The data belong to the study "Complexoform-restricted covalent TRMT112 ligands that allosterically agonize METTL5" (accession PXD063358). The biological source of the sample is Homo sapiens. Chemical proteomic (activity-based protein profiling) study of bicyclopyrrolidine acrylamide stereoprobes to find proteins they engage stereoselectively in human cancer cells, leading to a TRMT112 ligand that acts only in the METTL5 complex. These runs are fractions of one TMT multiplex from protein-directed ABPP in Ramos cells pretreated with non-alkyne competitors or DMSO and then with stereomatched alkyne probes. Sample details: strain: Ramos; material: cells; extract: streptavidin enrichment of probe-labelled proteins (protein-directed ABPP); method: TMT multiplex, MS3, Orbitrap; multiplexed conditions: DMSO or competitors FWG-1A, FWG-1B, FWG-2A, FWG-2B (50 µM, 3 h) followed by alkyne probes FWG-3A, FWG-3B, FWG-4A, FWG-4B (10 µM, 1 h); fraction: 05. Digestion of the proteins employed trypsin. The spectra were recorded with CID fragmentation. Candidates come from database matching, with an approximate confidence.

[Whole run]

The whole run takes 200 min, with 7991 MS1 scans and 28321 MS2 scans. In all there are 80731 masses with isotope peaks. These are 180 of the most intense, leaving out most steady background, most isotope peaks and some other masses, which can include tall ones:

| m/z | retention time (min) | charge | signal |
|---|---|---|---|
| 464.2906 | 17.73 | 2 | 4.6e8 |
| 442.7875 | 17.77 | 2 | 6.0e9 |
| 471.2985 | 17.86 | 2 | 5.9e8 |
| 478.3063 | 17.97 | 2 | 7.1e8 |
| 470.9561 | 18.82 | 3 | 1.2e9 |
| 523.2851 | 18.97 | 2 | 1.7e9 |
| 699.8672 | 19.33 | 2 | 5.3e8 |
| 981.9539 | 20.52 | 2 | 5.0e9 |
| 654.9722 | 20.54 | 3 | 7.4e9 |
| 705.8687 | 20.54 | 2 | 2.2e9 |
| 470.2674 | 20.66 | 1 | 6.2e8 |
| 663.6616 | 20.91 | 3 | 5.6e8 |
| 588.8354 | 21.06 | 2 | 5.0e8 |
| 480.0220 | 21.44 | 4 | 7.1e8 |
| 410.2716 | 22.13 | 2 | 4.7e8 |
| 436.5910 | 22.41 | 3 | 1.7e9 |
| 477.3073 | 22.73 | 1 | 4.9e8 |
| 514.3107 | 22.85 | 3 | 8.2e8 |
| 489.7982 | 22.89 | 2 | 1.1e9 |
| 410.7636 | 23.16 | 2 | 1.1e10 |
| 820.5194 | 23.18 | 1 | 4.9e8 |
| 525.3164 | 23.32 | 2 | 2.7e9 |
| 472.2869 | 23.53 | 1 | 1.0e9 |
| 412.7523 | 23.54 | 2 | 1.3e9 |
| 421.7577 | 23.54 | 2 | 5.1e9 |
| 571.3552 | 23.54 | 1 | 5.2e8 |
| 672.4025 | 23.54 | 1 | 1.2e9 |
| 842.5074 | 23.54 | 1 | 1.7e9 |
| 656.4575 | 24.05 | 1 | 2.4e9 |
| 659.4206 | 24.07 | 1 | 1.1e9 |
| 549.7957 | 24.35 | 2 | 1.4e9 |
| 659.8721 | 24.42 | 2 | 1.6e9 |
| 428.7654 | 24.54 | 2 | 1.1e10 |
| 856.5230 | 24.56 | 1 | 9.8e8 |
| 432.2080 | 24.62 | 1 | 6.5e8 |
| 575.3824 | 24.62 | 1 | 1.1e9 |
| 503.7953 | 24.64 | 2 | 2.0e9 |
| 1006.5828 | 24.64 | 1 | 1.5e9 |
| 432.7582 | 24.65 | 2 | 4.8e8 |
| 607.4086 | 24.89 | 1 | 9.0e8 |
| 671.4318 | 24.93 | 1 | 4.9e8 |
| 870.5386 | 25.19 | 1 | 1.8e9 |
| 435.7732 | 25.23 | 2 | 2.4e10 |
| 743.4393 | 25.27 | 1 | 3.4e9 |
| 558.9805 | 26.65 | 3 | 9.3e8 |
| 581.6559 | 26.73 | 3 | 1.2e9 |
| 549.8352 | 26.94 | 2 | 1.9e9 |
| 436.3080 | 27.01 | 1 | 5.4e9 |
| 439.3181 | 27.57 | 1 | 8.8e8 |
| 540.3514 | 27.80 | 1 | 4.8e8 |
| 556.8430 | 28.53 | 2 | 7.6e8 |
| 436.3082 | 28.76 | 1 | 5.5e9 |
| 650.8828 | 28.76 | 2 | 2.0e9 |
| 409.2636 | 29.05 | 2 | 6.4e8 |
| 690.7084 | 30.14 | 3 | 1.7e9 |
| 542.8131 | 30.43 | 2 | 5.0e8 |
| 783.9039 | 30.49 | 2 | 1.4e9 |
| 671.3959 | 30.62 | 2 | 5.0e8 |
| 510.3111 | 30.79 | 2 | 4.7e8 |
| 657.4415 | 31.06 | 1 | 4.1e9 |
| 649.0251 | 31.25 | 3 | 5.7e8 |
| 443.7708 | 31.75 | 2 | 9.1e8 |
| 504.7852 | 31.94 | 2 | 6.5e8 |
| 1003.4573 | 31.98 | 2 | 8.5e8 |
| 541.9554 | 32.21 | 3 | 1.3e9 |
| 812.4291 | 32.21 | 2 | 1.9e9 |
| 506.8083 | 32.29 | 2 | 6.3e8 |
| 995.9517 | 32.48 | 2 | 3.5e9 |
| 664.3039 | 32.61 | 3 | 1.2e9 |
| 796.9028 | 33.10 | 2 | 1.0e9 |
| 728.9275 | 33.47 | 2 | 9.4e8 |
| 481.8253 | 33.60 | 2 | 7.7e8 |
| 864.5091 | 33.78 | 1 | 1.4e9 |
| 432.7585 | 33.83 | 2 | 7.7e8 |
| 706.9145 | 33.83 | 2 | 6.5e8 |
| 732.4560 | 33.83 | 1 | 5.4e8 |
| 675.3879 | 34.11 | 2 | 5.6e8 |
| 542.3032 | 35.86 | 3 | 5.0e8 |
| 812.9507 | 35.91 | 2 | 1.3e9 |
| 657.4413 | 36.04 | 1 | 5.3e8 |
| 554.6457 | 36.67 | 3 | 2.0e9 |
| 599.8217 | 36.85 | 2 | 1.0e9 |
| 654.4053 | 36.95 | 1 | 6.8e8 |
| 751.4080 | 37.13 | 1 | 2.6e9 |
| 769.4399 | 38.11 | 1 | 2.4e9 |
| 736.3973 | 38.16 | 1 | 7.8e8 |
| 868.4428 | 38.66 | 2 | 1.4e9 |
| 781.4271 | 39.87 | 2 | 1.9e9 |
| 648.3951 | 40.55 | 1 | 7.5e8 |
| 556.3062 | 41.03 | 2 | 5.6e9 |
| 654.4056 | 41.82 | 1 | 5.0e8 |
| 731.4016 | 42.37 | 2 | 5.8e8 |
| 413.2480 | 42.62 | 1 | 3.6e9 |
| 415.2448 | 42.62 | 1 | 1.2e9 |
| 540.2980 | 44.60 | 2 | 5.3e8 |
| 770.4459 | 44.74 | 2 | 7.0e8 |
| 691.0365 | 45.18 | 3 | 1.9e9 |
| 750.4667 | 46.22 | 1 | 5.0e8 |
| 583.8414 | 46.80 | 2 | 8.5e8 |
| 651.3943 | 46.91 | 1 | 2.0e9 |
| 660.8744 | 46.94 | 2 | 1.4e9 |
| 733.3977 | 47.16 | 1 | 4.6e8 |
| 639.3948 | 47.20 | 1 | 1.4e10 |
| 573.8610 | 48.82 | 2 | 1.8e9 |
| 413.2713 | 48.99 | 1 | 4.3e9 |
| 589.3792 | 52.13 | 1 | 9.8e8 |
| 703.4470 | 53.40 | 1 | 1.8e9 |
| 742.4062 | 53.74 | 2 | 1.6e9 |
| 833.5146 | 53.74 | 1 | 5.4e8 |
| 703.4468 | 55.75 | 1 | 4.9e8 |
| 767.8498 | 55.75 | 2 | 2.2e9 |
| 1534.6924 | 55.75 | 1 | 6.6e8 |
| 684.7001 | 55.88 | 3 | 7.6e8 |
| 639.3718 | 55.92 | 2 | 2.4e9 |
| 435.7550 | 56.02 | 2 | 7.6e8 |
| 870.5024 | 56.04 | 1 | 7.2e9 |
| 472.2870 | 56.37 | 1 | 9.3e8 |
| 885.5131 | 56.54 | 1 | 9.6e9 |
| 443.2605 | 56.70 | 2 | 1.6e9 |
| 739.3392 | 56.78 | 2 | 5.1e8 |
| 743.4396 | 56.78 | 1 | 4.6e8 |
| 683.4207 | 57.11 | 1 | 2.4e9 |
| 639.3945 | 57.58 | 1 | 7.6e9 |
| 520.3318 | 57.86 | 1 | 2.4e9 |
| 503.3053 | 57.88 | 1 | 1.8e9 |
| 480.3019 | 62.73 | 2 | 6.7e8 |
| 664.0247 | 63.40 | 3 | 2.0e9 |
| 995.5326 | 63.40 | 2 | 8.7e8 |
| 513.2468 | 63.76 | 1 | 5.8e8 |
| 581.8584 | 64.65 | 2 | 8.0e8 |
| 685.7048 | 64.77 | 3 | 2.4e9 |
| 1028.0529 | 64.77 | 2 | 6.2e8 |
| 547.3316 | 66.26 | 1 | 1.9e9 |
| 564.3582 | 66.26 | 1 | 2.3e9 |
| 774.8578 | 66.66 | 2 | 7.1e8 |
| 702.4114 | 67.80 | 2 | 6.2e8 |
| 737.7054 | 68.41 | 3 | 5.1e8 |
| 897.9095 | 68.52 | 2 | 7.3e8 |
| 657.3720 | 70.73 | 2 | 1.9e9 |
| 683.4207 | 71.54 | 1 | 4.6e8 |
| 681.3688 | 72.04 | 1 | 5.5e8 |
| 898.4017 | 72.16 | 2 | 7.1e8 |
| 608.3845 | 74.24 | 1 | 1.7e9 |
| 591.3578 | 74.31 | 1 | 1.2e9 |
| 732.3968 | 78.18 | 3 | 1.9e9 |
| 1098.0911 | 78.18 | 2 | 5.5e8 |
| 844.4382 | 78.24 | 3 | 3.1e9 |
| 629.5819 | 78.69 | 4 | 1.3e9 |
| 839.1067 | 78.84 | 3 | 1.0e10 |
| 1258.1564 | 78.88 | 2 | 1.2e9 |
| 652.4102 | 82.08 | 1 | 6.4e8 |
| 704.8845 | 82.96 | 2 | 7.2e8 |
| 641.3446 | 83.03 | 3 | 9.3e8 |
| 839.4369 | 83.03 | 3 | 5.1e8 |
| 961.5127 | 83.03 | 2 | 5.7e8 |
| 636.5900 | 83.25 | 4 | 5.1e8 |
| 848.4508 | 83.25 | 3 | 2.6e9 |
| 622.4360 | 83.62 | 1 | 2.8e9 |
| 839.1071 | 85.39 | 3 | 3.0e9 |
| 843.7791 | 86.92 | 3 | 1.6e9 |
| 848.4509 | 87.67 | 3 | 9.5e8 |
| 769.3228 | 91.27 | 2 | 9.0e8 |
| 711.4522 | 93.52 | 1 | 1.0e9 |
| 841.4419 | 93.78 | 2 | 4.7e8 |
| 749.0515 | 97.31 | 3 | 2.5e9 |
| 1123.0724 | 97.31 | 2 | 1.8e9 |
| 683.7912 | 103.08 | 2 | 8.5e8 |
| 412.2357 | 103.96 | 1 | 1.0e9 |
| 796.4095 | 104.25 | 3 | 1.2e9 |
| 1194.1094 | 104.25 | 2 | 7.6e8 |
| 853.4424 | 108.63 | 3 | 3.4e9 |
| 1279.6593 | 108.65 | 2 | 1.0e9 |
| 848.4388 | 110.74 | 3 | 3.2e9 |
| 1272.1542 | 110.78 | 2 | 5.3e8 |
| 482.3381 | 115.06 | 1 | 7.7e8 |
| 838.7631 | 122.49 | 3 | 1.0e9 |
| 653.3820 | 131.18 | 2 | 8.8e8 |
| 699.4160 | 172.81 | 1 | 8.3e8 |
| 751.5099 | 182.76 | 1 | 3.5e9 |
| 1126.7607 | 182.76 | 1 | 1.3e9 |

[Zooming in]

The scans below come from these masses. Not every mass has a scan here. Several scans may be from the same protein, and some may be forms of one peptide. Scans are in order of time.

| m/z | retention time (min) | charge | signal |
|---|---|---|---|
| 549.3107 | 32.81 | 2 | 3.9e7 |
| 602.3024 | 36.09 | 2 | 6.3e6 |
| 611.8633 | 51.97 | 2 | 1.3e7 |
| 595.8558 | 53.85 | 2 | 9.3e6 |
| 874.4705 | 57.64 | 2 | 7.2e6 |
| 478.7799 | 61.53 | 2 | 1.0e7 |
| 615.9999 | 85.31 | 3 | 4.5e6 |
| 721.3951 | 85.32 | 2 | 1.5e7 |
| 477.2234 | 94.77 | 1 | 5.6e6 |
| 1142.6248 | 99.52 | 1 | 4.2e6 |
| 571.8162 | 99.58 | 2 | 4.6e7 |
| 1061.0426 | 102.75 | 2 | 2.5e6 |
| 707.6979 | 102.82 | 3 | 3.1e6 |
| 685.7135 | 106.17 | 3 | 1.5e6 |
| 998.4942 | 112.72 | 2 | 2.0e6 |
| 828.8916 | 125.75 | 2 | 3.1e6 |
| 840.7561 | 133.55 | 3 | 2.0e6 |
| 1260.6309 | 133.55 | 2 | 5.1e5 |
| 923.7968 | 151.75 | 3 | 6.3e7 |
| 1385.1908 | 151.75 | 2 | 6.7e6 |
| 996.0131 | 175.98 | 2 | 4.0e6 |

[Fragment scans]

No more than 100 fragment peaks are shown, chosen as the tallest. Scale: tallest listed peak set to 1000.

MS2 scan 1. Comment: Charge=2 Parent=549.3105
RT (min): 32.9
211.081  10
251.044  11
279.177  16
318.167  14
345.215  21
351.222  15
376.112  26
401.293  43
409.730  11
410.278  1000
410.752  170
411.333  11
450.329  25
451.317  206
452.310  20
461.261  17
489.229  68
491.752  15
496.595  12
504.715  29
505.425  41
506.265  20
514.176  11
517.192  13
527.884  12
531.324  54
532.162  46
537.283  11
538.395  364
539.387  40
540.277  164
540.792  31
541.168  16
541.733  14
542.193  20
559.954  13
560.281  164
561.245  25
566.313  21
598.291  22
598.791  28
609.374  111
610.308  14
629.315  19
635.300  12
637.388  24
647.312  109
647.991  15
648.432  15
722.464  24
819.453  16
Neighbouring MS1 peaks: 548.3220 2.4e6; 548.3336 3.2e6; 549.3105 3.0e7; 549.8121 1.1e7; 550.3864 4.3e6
Labelled peaks:
451.32	y1
609.37	y3
722.46	y4
410.28	y5++
489.23	b4
560.28	b5
647.31	b6
629.32	b6-H2O
540.79	precursor-NH3++
Best candidate: DYPLASK[TMTpro] - 0.98
From: Inosine-5'-monophosphate dehydrogenase 2 (IMPDH2, P12268) (or a close relative)

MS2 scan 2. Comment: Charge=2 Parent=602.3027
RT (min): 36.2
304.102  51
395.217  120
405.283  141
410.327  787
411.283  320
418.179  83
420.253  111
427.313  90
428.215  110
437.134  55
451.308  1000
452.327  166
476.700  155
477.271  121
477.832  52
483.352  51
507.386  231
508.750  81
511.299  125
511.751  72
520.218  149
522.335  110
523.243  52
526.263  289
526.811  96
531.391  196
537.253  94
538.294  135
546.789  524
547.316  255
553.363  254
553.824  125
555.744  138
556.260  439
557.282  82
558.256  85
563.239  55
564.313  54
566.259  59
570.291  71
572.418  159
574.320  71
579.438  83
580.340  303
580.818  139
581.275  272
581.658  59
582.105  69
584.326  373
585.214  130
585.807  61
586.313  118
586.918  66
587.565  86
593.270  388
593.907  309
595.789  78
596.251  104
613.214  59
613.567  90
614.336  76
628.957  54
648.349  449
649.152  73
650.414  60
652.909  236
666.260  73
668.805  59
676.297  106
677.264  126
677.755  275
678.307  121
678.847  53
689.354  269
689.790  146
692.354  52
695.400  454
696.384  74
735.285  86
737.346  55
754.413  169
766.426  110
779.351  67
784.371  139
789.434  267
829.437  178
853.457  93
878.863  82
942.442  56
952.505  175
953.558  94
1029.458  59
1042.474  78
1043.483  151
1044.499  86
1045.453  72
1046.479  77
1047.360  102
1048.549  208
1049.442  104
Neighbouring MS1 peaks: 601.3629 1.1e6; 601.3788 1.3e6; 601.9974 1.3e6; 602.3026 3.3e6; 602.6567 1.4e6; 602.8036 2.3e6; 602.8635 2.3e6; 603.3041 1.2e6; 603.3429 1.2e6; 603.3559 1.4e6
Labelled peaks:
556.26	y4
784.37	y6
420.25	b1
648.35	b3
942.44	b5
1029.46	b6
Best candidate: [TMTpro]-DLDMYSR - 0.90
From: Dynamin-binding protein (DNMBP, Q6XZF7)

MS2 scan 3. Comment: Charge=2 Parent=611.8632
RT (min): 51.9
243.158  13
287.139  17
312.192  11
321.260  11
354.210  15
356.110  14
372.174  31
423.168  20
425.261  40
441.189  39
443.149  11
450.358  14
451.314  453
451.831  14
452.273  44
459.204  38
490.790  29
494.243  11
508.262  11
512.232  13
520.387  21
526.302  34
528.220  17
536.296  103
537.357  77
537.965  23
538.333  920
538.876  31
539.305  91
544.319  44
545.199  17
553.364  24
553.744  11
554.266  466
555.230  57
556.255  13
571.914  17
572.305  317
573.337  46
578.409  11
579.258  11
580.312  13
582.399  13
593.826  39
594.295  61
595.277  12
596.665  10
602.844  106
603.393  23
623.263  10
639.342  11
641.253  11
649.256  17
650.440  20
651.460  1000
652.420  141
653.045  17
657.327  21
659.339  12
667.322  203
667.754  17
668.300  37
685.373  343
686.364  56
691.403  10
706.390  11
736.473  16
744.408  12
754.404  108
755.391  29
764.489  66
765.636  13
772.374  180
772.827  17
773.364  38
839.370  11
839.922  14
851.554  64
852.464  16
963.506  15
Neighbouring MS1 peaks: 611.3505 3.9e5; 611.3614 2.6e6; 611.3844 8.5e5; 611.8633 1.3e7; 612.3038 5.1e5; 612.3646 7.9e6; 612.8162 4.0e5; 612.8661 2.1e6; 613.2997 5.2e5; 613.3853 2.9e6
Labelled peaks:
451.31	y1
538.33	y2
651.46	y3
764.49	y4
851.55	y5
490.79	y6++
372.17	b3
459.20	b4
572.31	b5
685.37	b6
772.37	b7
441.19	b4-H2O
554.27	b5-H2O
754.40	b7-H2O
744.41	a7
602.84	precursor-H2O++
773.36	b7 iso1
Best candidate: ELESIISK[TMTpro] - 0.99
From: ADP-ribosyl cyclase/cyclic ADP-ribose hydrolase 1 (CD38, P28907)

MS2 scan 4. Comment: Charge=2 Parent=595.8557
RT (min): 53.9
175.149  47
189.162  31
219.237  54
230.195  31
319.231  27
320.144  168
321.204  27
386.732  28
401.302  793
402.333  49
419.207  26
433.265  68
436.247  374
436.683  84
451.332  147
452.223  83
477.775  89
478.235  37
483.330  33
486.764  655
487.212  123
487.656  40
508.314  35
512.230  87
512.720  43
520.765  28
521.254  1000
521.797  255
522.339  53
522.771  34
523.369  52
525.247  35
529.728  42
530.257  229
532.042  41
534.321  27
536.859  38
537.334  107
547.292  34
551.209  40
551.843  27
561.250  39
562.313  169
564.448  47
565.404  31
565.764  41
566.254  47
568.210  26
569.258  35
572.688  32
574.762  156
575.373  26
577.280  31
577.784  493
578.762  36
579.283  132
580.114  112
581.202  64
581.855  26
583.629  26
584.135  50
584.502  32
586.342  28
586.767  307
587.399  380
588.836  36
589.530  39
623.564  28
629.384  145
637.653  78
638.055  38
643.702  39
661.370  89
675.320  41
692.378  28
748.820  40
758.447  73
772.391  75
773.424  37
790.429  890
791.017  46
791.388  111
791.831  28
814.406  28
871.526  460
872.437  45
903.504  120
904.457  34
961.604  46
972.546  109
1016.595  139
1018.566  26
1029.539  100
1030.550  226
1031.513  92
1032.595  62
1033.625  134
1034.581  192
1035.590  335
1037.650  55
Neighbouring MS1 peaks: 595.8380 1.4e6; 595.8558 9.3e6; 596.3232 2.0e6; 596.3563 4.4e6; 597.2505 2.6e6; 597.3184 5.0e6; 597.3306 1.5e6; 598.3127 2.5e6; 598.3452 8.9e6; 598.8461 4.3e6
Labelled peaks:
401.30	y3
629.38	y5
758.45	y6
433.27	b1
562.31	b2
790.43	b4
903.50	b5
1016.60	b6
772.39	b4-H2O
773.42	b4-NH3
534.32	a2
Best candidate: [TMTpro]-QEIDILR - 0.98
From: Non-receptor tyrosine-protein kinase TYK2 (TYK2, P29597)

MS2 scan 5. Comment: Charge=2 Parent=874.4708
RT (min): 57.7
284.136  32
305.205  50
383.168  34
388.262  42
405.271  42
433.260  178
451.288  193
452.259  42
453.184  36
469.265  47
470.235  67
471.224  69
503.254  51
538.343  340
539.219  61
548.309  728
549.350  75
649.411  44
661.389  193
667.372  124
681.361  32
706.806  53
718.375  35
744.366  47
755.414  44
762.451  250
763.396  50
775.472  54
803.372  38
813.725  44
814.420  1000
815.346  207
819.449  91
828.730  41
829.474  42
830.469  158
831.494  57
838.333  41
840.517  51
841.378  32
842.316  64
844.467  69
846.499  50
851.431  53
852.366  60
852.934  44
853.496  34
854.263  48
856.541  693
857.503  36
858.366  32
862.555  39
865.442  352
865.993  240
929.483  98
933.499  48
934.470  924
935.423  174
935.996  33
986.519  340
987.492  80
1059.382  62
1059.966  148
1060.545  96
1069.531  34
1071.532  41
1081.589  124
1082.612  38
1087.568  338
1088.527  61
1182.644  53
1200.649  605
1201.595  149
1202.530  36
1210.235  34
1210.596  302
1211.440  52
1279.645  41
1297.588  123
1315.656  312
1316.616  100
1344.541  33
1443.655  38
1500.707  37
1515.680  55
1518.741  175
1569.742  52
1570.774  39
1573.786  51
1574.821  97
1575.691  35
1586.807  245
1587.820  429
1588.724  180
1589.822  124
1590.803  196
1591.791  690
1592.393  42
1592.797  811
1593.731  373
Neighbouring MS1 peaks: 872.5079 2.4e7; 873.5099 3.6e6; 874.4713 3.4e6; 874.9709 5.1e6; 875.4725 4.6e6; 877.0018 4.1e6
Labelled peaks:
538.34	y2
667.37	y3
929.48	y5
986.52	y6
1087.57	y7
1200.65	y8
1315.66	y9
433.26	b1
548.31	b2
661.39	b3
762.45	b4
819.45	b5
934.47	b6
1081.59	b7
1210.60	b8
1297.59	b9
1069.53	y7-H2O
1182.64	y8-H2O
1279.65	b9-H2O
405.27	a1
865.44	precursor-H2O++
Best candidate: [TMTpro]-QDLTGDFESK[TMTpro] - 0.99
From: TBC1 domain family member 31 (TBC1D31, Q96DN5)

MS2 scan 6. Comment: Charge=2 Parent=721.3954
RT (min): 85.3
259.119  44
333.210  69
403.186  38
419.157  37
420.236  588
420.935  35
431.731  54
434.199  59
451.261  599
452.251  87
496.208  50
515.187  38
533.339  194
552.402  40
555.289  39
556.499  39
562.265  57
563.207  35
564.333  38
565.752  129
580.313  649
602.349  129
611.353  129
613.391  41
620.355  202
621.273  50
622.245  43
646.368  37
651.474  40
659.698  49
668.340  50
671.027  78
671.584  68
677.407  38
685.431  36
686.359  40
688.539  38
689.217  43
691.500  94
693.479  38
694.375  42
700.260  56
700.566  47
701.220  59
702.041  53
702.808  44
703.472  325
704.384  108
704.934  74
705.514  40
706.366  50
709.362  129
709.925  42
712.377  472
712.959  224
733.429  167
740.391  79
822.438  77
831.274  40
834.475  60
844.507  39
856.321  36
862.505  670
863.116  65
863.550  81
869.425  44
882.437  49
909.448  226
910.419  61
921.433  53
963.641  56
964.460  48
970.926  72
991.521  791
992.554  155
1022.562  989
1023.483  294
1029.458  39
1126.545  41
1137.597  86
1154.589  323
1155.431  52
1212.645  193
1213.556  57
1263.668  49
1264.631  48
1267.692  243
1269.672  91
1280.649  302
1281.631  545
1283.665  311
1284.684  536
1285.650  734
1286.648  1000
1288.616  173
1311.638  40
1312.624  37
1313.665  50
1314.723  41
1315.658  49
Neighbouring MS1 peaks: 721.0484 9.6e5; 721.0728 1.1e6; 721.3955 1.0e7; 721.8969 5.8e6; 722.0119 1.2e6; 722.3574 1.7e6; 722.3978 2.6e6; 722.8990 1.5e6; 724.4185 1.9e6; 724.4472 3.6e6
Labelled peaks:
451.26	y3
580.31	y4
709.36	y5
822.44	y6
909.45	y7
1022.56	y8
420.24	b1
533.34	b2
620.36	b3
733.43	b4
862.51	b5
991.52	b6
1154.59	b7
1267.69	b8
602.35	b3-H2O
844.51	b5-H2O
712.38	precursor-H2O++
Best candidate: [TMTpro]-DLSIEEYIR - 0.99
From: Probable arginine--tRNA ligase, mitochondrial (RARS2, Q5T160)

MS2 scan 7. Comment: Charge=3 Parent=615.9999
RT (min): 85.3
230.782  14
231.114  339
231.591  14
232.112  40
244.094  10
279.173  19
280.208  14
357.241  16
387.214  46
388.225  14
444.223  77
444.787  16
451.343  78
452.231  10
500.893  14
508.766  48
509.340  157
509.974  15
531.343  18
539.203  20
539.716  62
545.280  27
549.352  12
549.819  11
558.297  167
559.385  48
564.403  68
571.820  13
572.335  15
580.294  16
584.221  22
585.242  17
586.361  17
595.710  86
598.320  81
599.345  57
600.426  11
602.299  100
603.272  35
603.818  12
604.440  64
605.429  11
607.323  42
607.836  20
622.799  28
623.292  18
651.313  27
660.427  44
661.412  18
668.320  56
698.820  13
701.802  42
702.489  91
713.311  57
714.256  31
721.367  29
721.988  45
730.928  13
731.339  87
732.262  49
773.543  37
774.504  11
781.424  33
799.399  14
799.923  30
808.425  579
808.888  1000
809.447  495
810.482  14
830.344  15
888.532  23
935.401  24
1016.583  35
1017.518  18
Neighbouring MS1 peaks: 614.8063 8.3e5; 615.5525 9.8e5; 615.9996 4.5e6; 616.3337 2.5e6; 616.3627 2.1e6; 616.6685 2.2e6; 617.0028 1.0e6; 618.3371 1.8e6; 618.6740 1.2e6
Labelled peaks:
387.21	y3
444.22	y4
545.28	y5
602.30	y6
731.34	y7
660.43	b3
773.54	b4
888.53	b5
1016.58	b6
808.43	b12++
585.24	y6-NH3
713.31	y7-H2O
799.92	b12-NH3++
Best candidate: [TMTpro]-LLELDQVEGTGRPD - 0.99
From: Docking protein 3 (DOK3, Q7L591)

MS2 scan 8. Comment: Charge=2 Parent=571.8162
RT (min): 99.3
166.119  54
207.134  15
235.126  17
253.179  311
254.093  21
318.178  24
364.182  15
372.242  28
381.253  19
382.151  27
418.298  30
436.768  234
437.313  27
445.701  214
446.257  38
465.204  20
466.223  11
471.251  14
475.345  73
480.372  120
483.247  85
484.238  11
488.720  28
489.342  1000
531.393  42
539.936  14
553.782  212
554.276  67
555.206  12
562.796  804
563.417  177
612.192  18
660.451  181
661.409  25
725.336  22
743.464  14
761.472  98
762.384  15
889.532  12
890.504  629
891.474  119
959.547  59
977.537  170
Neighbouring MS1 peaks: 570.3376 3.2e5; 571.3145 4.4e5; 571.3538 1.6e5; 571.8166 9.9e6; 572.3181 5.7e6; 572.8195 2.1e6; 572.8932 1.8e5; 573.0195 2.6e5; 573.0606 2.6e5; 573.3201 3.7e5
Labelled peaks:
382.15	y3
725.34	y6
418.30	b1
531.39	b2
660.45	b3
761.47	b4
890.50	b5
977.54	b6
465.20	y4-H2O
743.46	b4-H2O
959.55	b6-H2O
562.80	precursor-H2O++
Best candidate: [TMTpro]-LLETESF - 0.99
From: Acetyl-CoA carboxylase 1 (ACACA, Q13085) (or a close relative)

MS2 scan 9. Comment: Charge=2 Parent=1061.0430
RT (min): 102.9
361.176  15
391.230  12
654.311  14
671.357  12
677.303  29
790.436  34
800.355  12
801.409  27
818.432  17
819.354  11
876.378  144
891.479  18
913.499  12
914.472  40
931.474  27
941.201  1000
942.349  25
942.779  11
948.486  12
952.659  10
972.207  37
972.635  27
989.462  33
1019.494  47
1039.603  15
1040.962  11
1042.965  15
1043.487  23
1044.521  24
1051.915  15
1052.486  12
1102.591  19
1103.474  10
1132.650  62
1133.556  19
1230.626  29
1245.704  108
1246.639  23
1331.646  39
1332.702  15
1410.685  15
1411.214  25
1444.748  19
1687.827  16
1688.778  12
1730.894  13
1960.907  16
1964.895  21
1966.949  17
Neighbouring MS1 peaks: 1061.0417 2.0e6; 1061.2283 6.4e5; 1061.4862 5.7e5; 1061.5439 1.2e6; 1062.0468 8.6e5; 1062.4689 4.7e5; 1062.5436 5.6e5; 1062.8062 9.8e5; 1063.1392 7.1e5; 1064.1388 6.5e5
Labelled peaks:
876.38	y7
989.46	y8
1102.59	y9
1230.63	y11
1331.65	y12
1444.75	y13
1687.83	y15
790.44	b4
891.48	b5
948.49	b6
1019.49	b7
1132.65	b8
1245.70	b9
1730.89	b13
931.47	b6-NH3
Best candidate: [TMTpro]-ENEITGALLPC[Carbamidomethyl]LDESR - 0.99
From: Deoxynucleoside triphosphate triphosphohydrolase SAMHD1 (SAMHD1, Q9Y3Z3)

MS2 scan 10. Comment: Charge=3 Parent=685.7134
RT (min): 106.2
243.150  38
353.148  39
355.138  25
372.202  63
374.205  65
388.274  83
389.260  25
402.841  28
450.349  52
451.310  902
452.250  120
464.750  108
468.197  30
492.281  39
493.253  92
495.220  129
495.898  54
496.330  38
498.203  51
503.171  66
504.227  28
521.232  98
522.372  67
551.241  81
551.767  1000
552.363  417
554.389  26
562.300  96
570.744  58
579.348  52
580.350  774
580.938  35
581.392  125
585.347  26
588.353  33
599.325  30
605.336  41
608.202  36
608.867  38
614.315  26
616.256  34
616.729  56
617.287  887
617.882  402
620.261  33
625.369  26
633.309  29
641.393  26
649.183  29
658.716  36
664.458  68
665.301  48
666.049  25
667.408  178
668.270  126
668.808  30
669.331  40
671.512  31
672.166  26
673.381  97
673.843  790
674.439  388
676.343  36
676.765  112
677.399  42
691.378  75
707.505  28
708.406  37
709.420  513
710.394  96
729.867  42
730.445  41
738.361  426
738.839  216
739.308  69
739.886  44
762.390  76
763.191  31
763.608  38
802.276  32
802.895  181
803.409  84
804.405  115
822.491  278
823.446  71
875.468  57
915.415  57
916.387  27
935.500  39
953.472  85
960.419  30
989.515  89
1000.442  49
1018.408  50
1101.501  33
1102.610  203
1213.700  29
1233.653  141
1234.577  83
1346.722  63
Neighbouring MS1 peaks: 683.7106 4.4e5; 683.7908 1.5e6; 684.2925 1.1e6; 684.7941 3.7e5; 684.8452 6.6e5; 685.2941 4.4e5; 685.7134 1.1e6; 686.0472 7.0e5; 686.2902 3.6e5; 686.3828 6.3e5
Labelled peaks:
451.31	y1
580.35	y2
709.42	y3
822.49	y4
762.39	b4
875.47	b5
989.52	b6
1102.61	b7
1233.65	b8
1346.72	b9
691.38	y3-H2O
935.50	y5-H2O
605.34	a3
Best candidate: [TMTpro]-AQEELNLMLEEK[TMTpro] - 0.99
From: Dynamin-binding protein (DNMBP, Q6XZF7)

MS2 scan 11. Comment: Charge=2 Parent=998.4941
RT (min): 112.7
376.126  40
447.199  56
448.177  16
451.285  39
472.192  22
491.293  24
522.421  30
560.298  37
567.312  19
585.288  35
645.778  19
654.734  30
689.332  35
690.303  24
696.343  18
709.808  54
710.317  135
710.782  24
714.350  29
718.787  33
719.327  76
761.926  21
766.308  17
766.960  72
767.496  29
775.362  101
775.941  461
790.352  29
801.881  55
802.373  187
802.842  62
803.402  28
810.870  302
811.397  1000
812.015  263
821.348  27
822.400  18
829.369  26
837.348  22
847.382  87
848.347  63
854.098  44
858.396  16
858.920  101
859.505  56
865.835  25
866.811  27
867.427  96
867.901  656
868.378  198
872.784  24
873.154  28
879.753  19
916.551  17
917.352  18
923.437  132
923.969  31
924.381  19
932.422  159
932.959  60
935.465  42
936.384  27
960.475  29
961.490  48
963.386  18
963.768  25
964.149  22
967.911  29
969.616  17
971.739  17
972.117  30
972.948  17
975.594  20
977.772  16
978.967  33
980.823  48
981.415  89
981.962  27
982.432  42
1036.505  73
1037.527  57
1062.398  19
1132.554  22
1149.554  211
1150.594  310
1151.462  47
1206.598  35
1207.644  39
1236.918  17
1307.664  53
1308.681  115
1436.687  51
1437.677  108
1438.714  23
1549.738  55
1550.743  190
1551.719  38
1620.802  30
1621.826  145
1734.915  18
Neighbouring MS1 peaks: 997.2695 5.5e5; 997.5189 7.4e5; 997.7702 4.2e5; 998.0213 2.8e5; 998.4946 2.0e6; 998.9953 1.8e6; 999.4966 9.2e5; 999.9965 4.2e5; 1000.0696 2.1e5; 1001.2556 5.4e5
Labelled peaks:
447.20	y4
560.30	y5
689.33	y6
790.35	y7
847.38	y8
960.48	y9
491.29	b1
935.47	b5
1036.51	b6
1149.55	b7
1206.60	b8
1307.66	b9
1436.69	b10
1549.74	b11
1620.80	b12
829.37	y8-H2O
803.40	b4-H2O
1132.55	b7-NH3
Best candidate: [TMTpro]-WNTDNTLGTEIAIED - 0.90
From: Non-selective voltage-gated ion channel VDAC2 (VDAC2, P45880)

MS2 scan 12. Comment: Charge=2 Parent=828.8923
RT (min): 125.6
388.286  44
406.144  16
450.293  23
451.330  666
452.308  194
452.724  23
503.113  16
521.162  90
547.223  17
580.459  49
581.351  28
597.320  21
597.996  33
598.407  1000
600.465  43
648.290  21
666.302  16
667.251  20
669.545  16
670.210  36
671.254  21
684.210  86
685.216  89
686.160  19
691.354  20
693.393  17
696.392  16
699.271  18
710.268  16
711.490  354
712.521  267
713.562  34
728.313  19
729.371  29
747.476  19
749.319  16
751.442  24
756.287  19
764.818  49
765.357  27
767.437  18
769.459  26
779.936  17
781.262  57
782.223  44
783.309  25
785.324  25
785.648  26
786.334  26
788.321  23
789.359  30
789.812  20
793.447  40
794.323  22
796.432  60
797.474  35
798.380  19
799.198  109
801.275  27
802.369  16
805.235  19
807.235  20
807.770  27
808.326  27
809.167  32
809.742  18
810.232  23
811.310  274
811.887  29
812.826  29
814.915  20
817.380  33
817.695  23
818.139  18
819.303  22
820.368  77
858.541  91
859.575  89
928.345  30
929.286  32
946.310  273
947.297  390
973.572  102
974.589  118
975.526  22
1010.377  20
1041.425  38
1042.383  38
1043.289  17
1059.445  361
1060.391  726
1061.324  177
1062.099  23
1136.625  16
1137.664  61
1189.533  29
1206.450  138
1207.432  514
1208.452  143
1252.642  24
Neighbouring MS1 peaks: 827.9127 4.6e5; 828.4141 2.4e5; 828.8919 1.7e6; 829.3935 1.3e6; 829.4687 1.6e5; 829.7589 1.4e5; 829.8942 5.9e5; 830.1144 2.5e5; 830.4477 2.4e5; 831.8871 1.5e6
Labelled peaks:
451.33	y1
598.41	y2
711.49	y3
858.54	y4
973.57	y5
1136.63	y6
406.14	b3
521.16	b4
684.21	b5
946.31	b7
1206.45	b9
581.35	y2-NH3
781.26	b6-H2O
1041.43	b8-H2O
820.37	precursor-NH3++
974.59	y5 iso1
Best candidate: [Acetyl]-SM[Oxidation]EDYDFLFK[TMTpro] - 0.99
From: Ras-related protein Rab-30 (RAB30, Q15771)

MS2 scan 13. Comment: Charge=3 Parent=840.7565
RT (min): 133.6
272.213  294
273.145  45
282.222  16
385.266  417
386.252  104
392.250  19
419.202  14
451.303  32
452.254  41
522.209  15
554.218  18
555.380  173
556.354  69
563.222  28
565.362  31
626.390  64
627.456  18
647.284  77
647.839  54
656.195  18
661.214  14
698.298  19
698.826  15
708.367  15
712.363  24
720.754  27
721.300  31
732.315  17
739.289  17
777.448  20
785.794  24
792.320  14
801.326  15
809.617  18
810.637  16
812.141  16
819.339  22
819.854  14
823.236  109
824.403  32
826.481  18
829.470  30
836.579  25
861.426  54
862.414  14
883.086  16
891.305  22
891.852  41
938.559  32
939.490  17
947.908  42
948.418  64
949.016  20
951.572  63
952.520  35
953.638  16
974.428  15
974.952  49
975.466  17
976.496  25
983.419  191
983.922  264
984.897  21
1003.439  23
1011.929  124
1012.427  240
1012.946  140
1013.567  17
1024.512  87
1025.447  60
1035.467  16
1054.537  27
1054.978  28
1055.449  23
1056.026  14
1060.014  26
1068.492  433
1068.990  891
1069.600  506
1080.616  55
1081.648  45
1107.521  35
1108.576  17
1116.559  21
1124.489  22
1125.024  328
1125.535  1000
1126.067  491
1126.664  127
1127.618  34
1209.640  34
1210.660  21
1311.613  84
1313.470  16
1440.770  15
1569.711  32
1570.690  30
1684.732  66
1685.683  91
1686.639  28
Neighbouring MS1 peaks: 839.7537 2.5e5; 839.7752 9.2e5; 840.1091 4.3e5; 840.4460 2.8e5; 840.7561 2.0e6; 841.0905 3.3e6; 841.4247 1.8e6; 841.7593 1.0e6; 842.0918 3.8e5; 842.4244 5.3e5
Labelled peaks:
385.27	y3
555.38	y5
626.39	y6
951.57	y9
1080.62	y10
1209.64	y11
392.25	b1
861.43	b5
1024.51	b6
1125.54	b7
1311.61	b8
1569.71	b10
1684.73	b11
1056.03	y18-H2O++
1107.52	b7-H2O
1210.66	y11 iso1
1570.69	b10 iso1
Best candidate: [TMTpro]-SPNEEYTWEEDPLAGIIPR - 0.99
From: Kinesin-like protein KIF11 (KIF11, P52732)

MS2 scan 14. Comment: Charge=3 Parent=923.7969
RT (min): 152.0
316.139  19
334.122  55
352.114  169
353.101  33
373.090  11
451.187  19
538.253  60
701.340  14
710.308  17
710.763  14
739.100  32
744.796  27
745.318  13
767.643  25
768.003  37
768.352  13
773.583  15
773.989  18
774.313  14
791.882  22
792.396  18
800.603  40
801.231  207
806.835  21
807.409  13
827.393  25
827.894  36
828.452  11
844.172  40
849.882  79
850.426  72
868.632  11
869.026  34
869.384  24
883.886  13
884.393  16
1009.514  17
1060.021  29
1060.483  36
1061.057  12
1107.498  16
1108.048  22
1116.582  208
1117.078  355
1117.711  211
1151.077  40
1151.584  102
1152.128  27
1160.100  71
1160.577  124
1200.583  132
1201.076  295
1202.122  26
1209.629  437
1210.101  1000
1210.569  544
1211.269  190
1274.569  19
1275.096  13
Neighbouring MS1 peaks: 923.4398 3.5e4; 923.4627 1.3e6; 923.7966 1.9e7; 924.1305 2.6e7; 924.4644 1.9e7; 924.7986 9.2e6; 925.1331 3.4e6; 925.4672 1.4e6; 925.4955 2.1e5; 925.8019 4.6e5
Labelled peaks:
538.25	y5
1116.58	y10
1009.51	b15++
1060.02	b16++
1160.10	b18++
1209.63	b19++
1108.05	b17-NH3++
1151.08	b18-H2O++
1151.58	b18-NH3++
Best candidate: [TMTpro]-LLLEEEDSDAYALNHTLSVEGF - 0.90
From: POU domain class 2-associating factor 1 (POU2AF1, Q16633)

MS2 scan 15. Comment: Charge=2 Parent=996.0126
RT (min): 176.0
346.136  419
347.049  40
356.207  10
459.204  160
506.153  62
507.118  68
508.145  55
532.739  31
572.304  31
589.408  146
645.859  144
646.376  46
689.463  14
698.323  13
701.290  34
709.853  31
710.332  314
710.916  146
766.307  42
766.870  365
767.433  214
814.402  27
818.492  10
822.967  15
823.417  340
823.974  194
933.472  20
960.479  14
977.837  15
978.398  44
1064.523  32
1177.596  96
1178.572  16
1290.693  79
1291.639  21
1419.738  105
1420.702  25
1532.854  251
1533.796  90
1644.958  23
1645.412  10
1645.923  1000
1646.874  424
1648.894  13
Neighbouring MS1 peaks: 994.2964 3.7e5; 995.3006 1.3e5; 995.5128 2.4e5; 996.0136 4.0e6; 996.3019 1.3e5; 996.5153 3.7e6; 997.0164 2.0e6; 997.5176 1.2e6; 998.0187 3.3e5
Labelled peaks:
346.14	y3
459.20	y4
572.30	y5
814.40	y7
933.47	b6
1064.52	b7
1177.60	b8
1290.69	b9
1419.74	b10
1532.85	b11
1645.92	b12
Best candidate: [TMTpro]-IDGVEDMLLELLPDD - 0.99
From: T-cell leukemia/lymphoma protein 1A (TCL1A, P56279)

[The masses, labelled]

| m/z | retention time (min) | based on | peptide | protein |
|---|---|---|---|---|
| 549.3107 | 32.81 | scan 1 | DYPLASK[TMTpro] | IMPDH2 (or a close relative) |
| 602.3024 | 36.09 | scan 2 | [TMTpro]-DLDMYSR | DNMBP |
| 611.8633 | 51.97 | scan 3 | ELESIISK[TMTpro] | CD38 |
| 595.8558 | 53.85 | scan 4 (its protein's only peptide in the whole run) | [TMTpro]-QEIDILR | TYK2 (rests on one peptide) |
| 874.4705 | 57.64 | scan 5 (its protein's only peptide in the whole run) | [TMTpro]-QDLTGDFESK[TMTpro] | TBC1D31 (rests on one peptide) |
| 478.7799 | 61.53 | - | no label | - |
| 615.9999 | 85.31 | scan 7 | [TMTpro]-LLELDQVEGTGRPD | DOK3 |
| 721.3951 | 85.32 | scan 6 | [TMTpro]-DLSIEEYIR | RARS2 |
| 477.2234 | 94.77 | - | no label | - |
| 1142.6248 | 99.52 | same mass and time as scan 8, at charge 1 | [TMTpro]-LLETESF | ACACA (or a close relative) |
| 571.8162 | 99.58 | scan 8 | [TMTpro]-LLETESF | ACACA (or a close relative) |
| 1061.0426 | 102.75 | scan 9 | [TMTpro]-ENEITGALLPC[Carbamidomethyl]LDESR | SAMHD1 |
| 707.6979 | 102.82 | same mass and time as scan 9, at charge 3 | [TMTpro]-ENEITGALLPC[Carbamidomethyl]LDESR | SAMHD1 |
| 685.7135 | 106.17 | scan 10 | [TMTpro]-AQEELNLMLEEK[TMTpro] | DNMBP |
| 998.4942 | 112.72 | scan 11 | [TMTpro]-WNTDNTLGTEIAIED | VDAC2 |
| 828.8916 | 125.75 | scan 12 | [Acetyl]-SM[Oxidation]EDYDFLFK[TMTpro] | RAB30 |
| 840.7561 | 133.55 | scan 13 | [TMTpro]-SPNEEYTWEEDPLAGIIPR | KIF11 |
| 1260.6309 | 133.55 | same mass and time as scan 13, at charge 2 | [TMTpro]-SPNEEYTWEEDPLAGIIPR | KIF11 |
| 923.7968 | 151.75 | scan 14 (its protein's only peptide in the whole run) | [TMTpro]-LLLEEEDSDAYALNHTLSVEGF | POU2AF1 (rests on one peptide) |
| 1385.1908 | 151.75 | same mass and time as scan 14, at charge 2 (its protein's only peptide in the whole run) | [TMTpro]-LLLEEEDSDAYALNHTLSVEGF | POU2AF1 (rests on one peptide) |
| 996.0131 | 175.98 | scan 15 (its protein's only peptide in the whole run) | [TMTpro]-IDGVEDMLLELLPDD | TCL1A (rests on one peptide) |

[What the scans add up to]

- Scans 2 and 10: 2 peptides of Dynamin-binding protein (DNMBP, Q6XZF7). These scans cover residues 704-722 of its 1577 residues.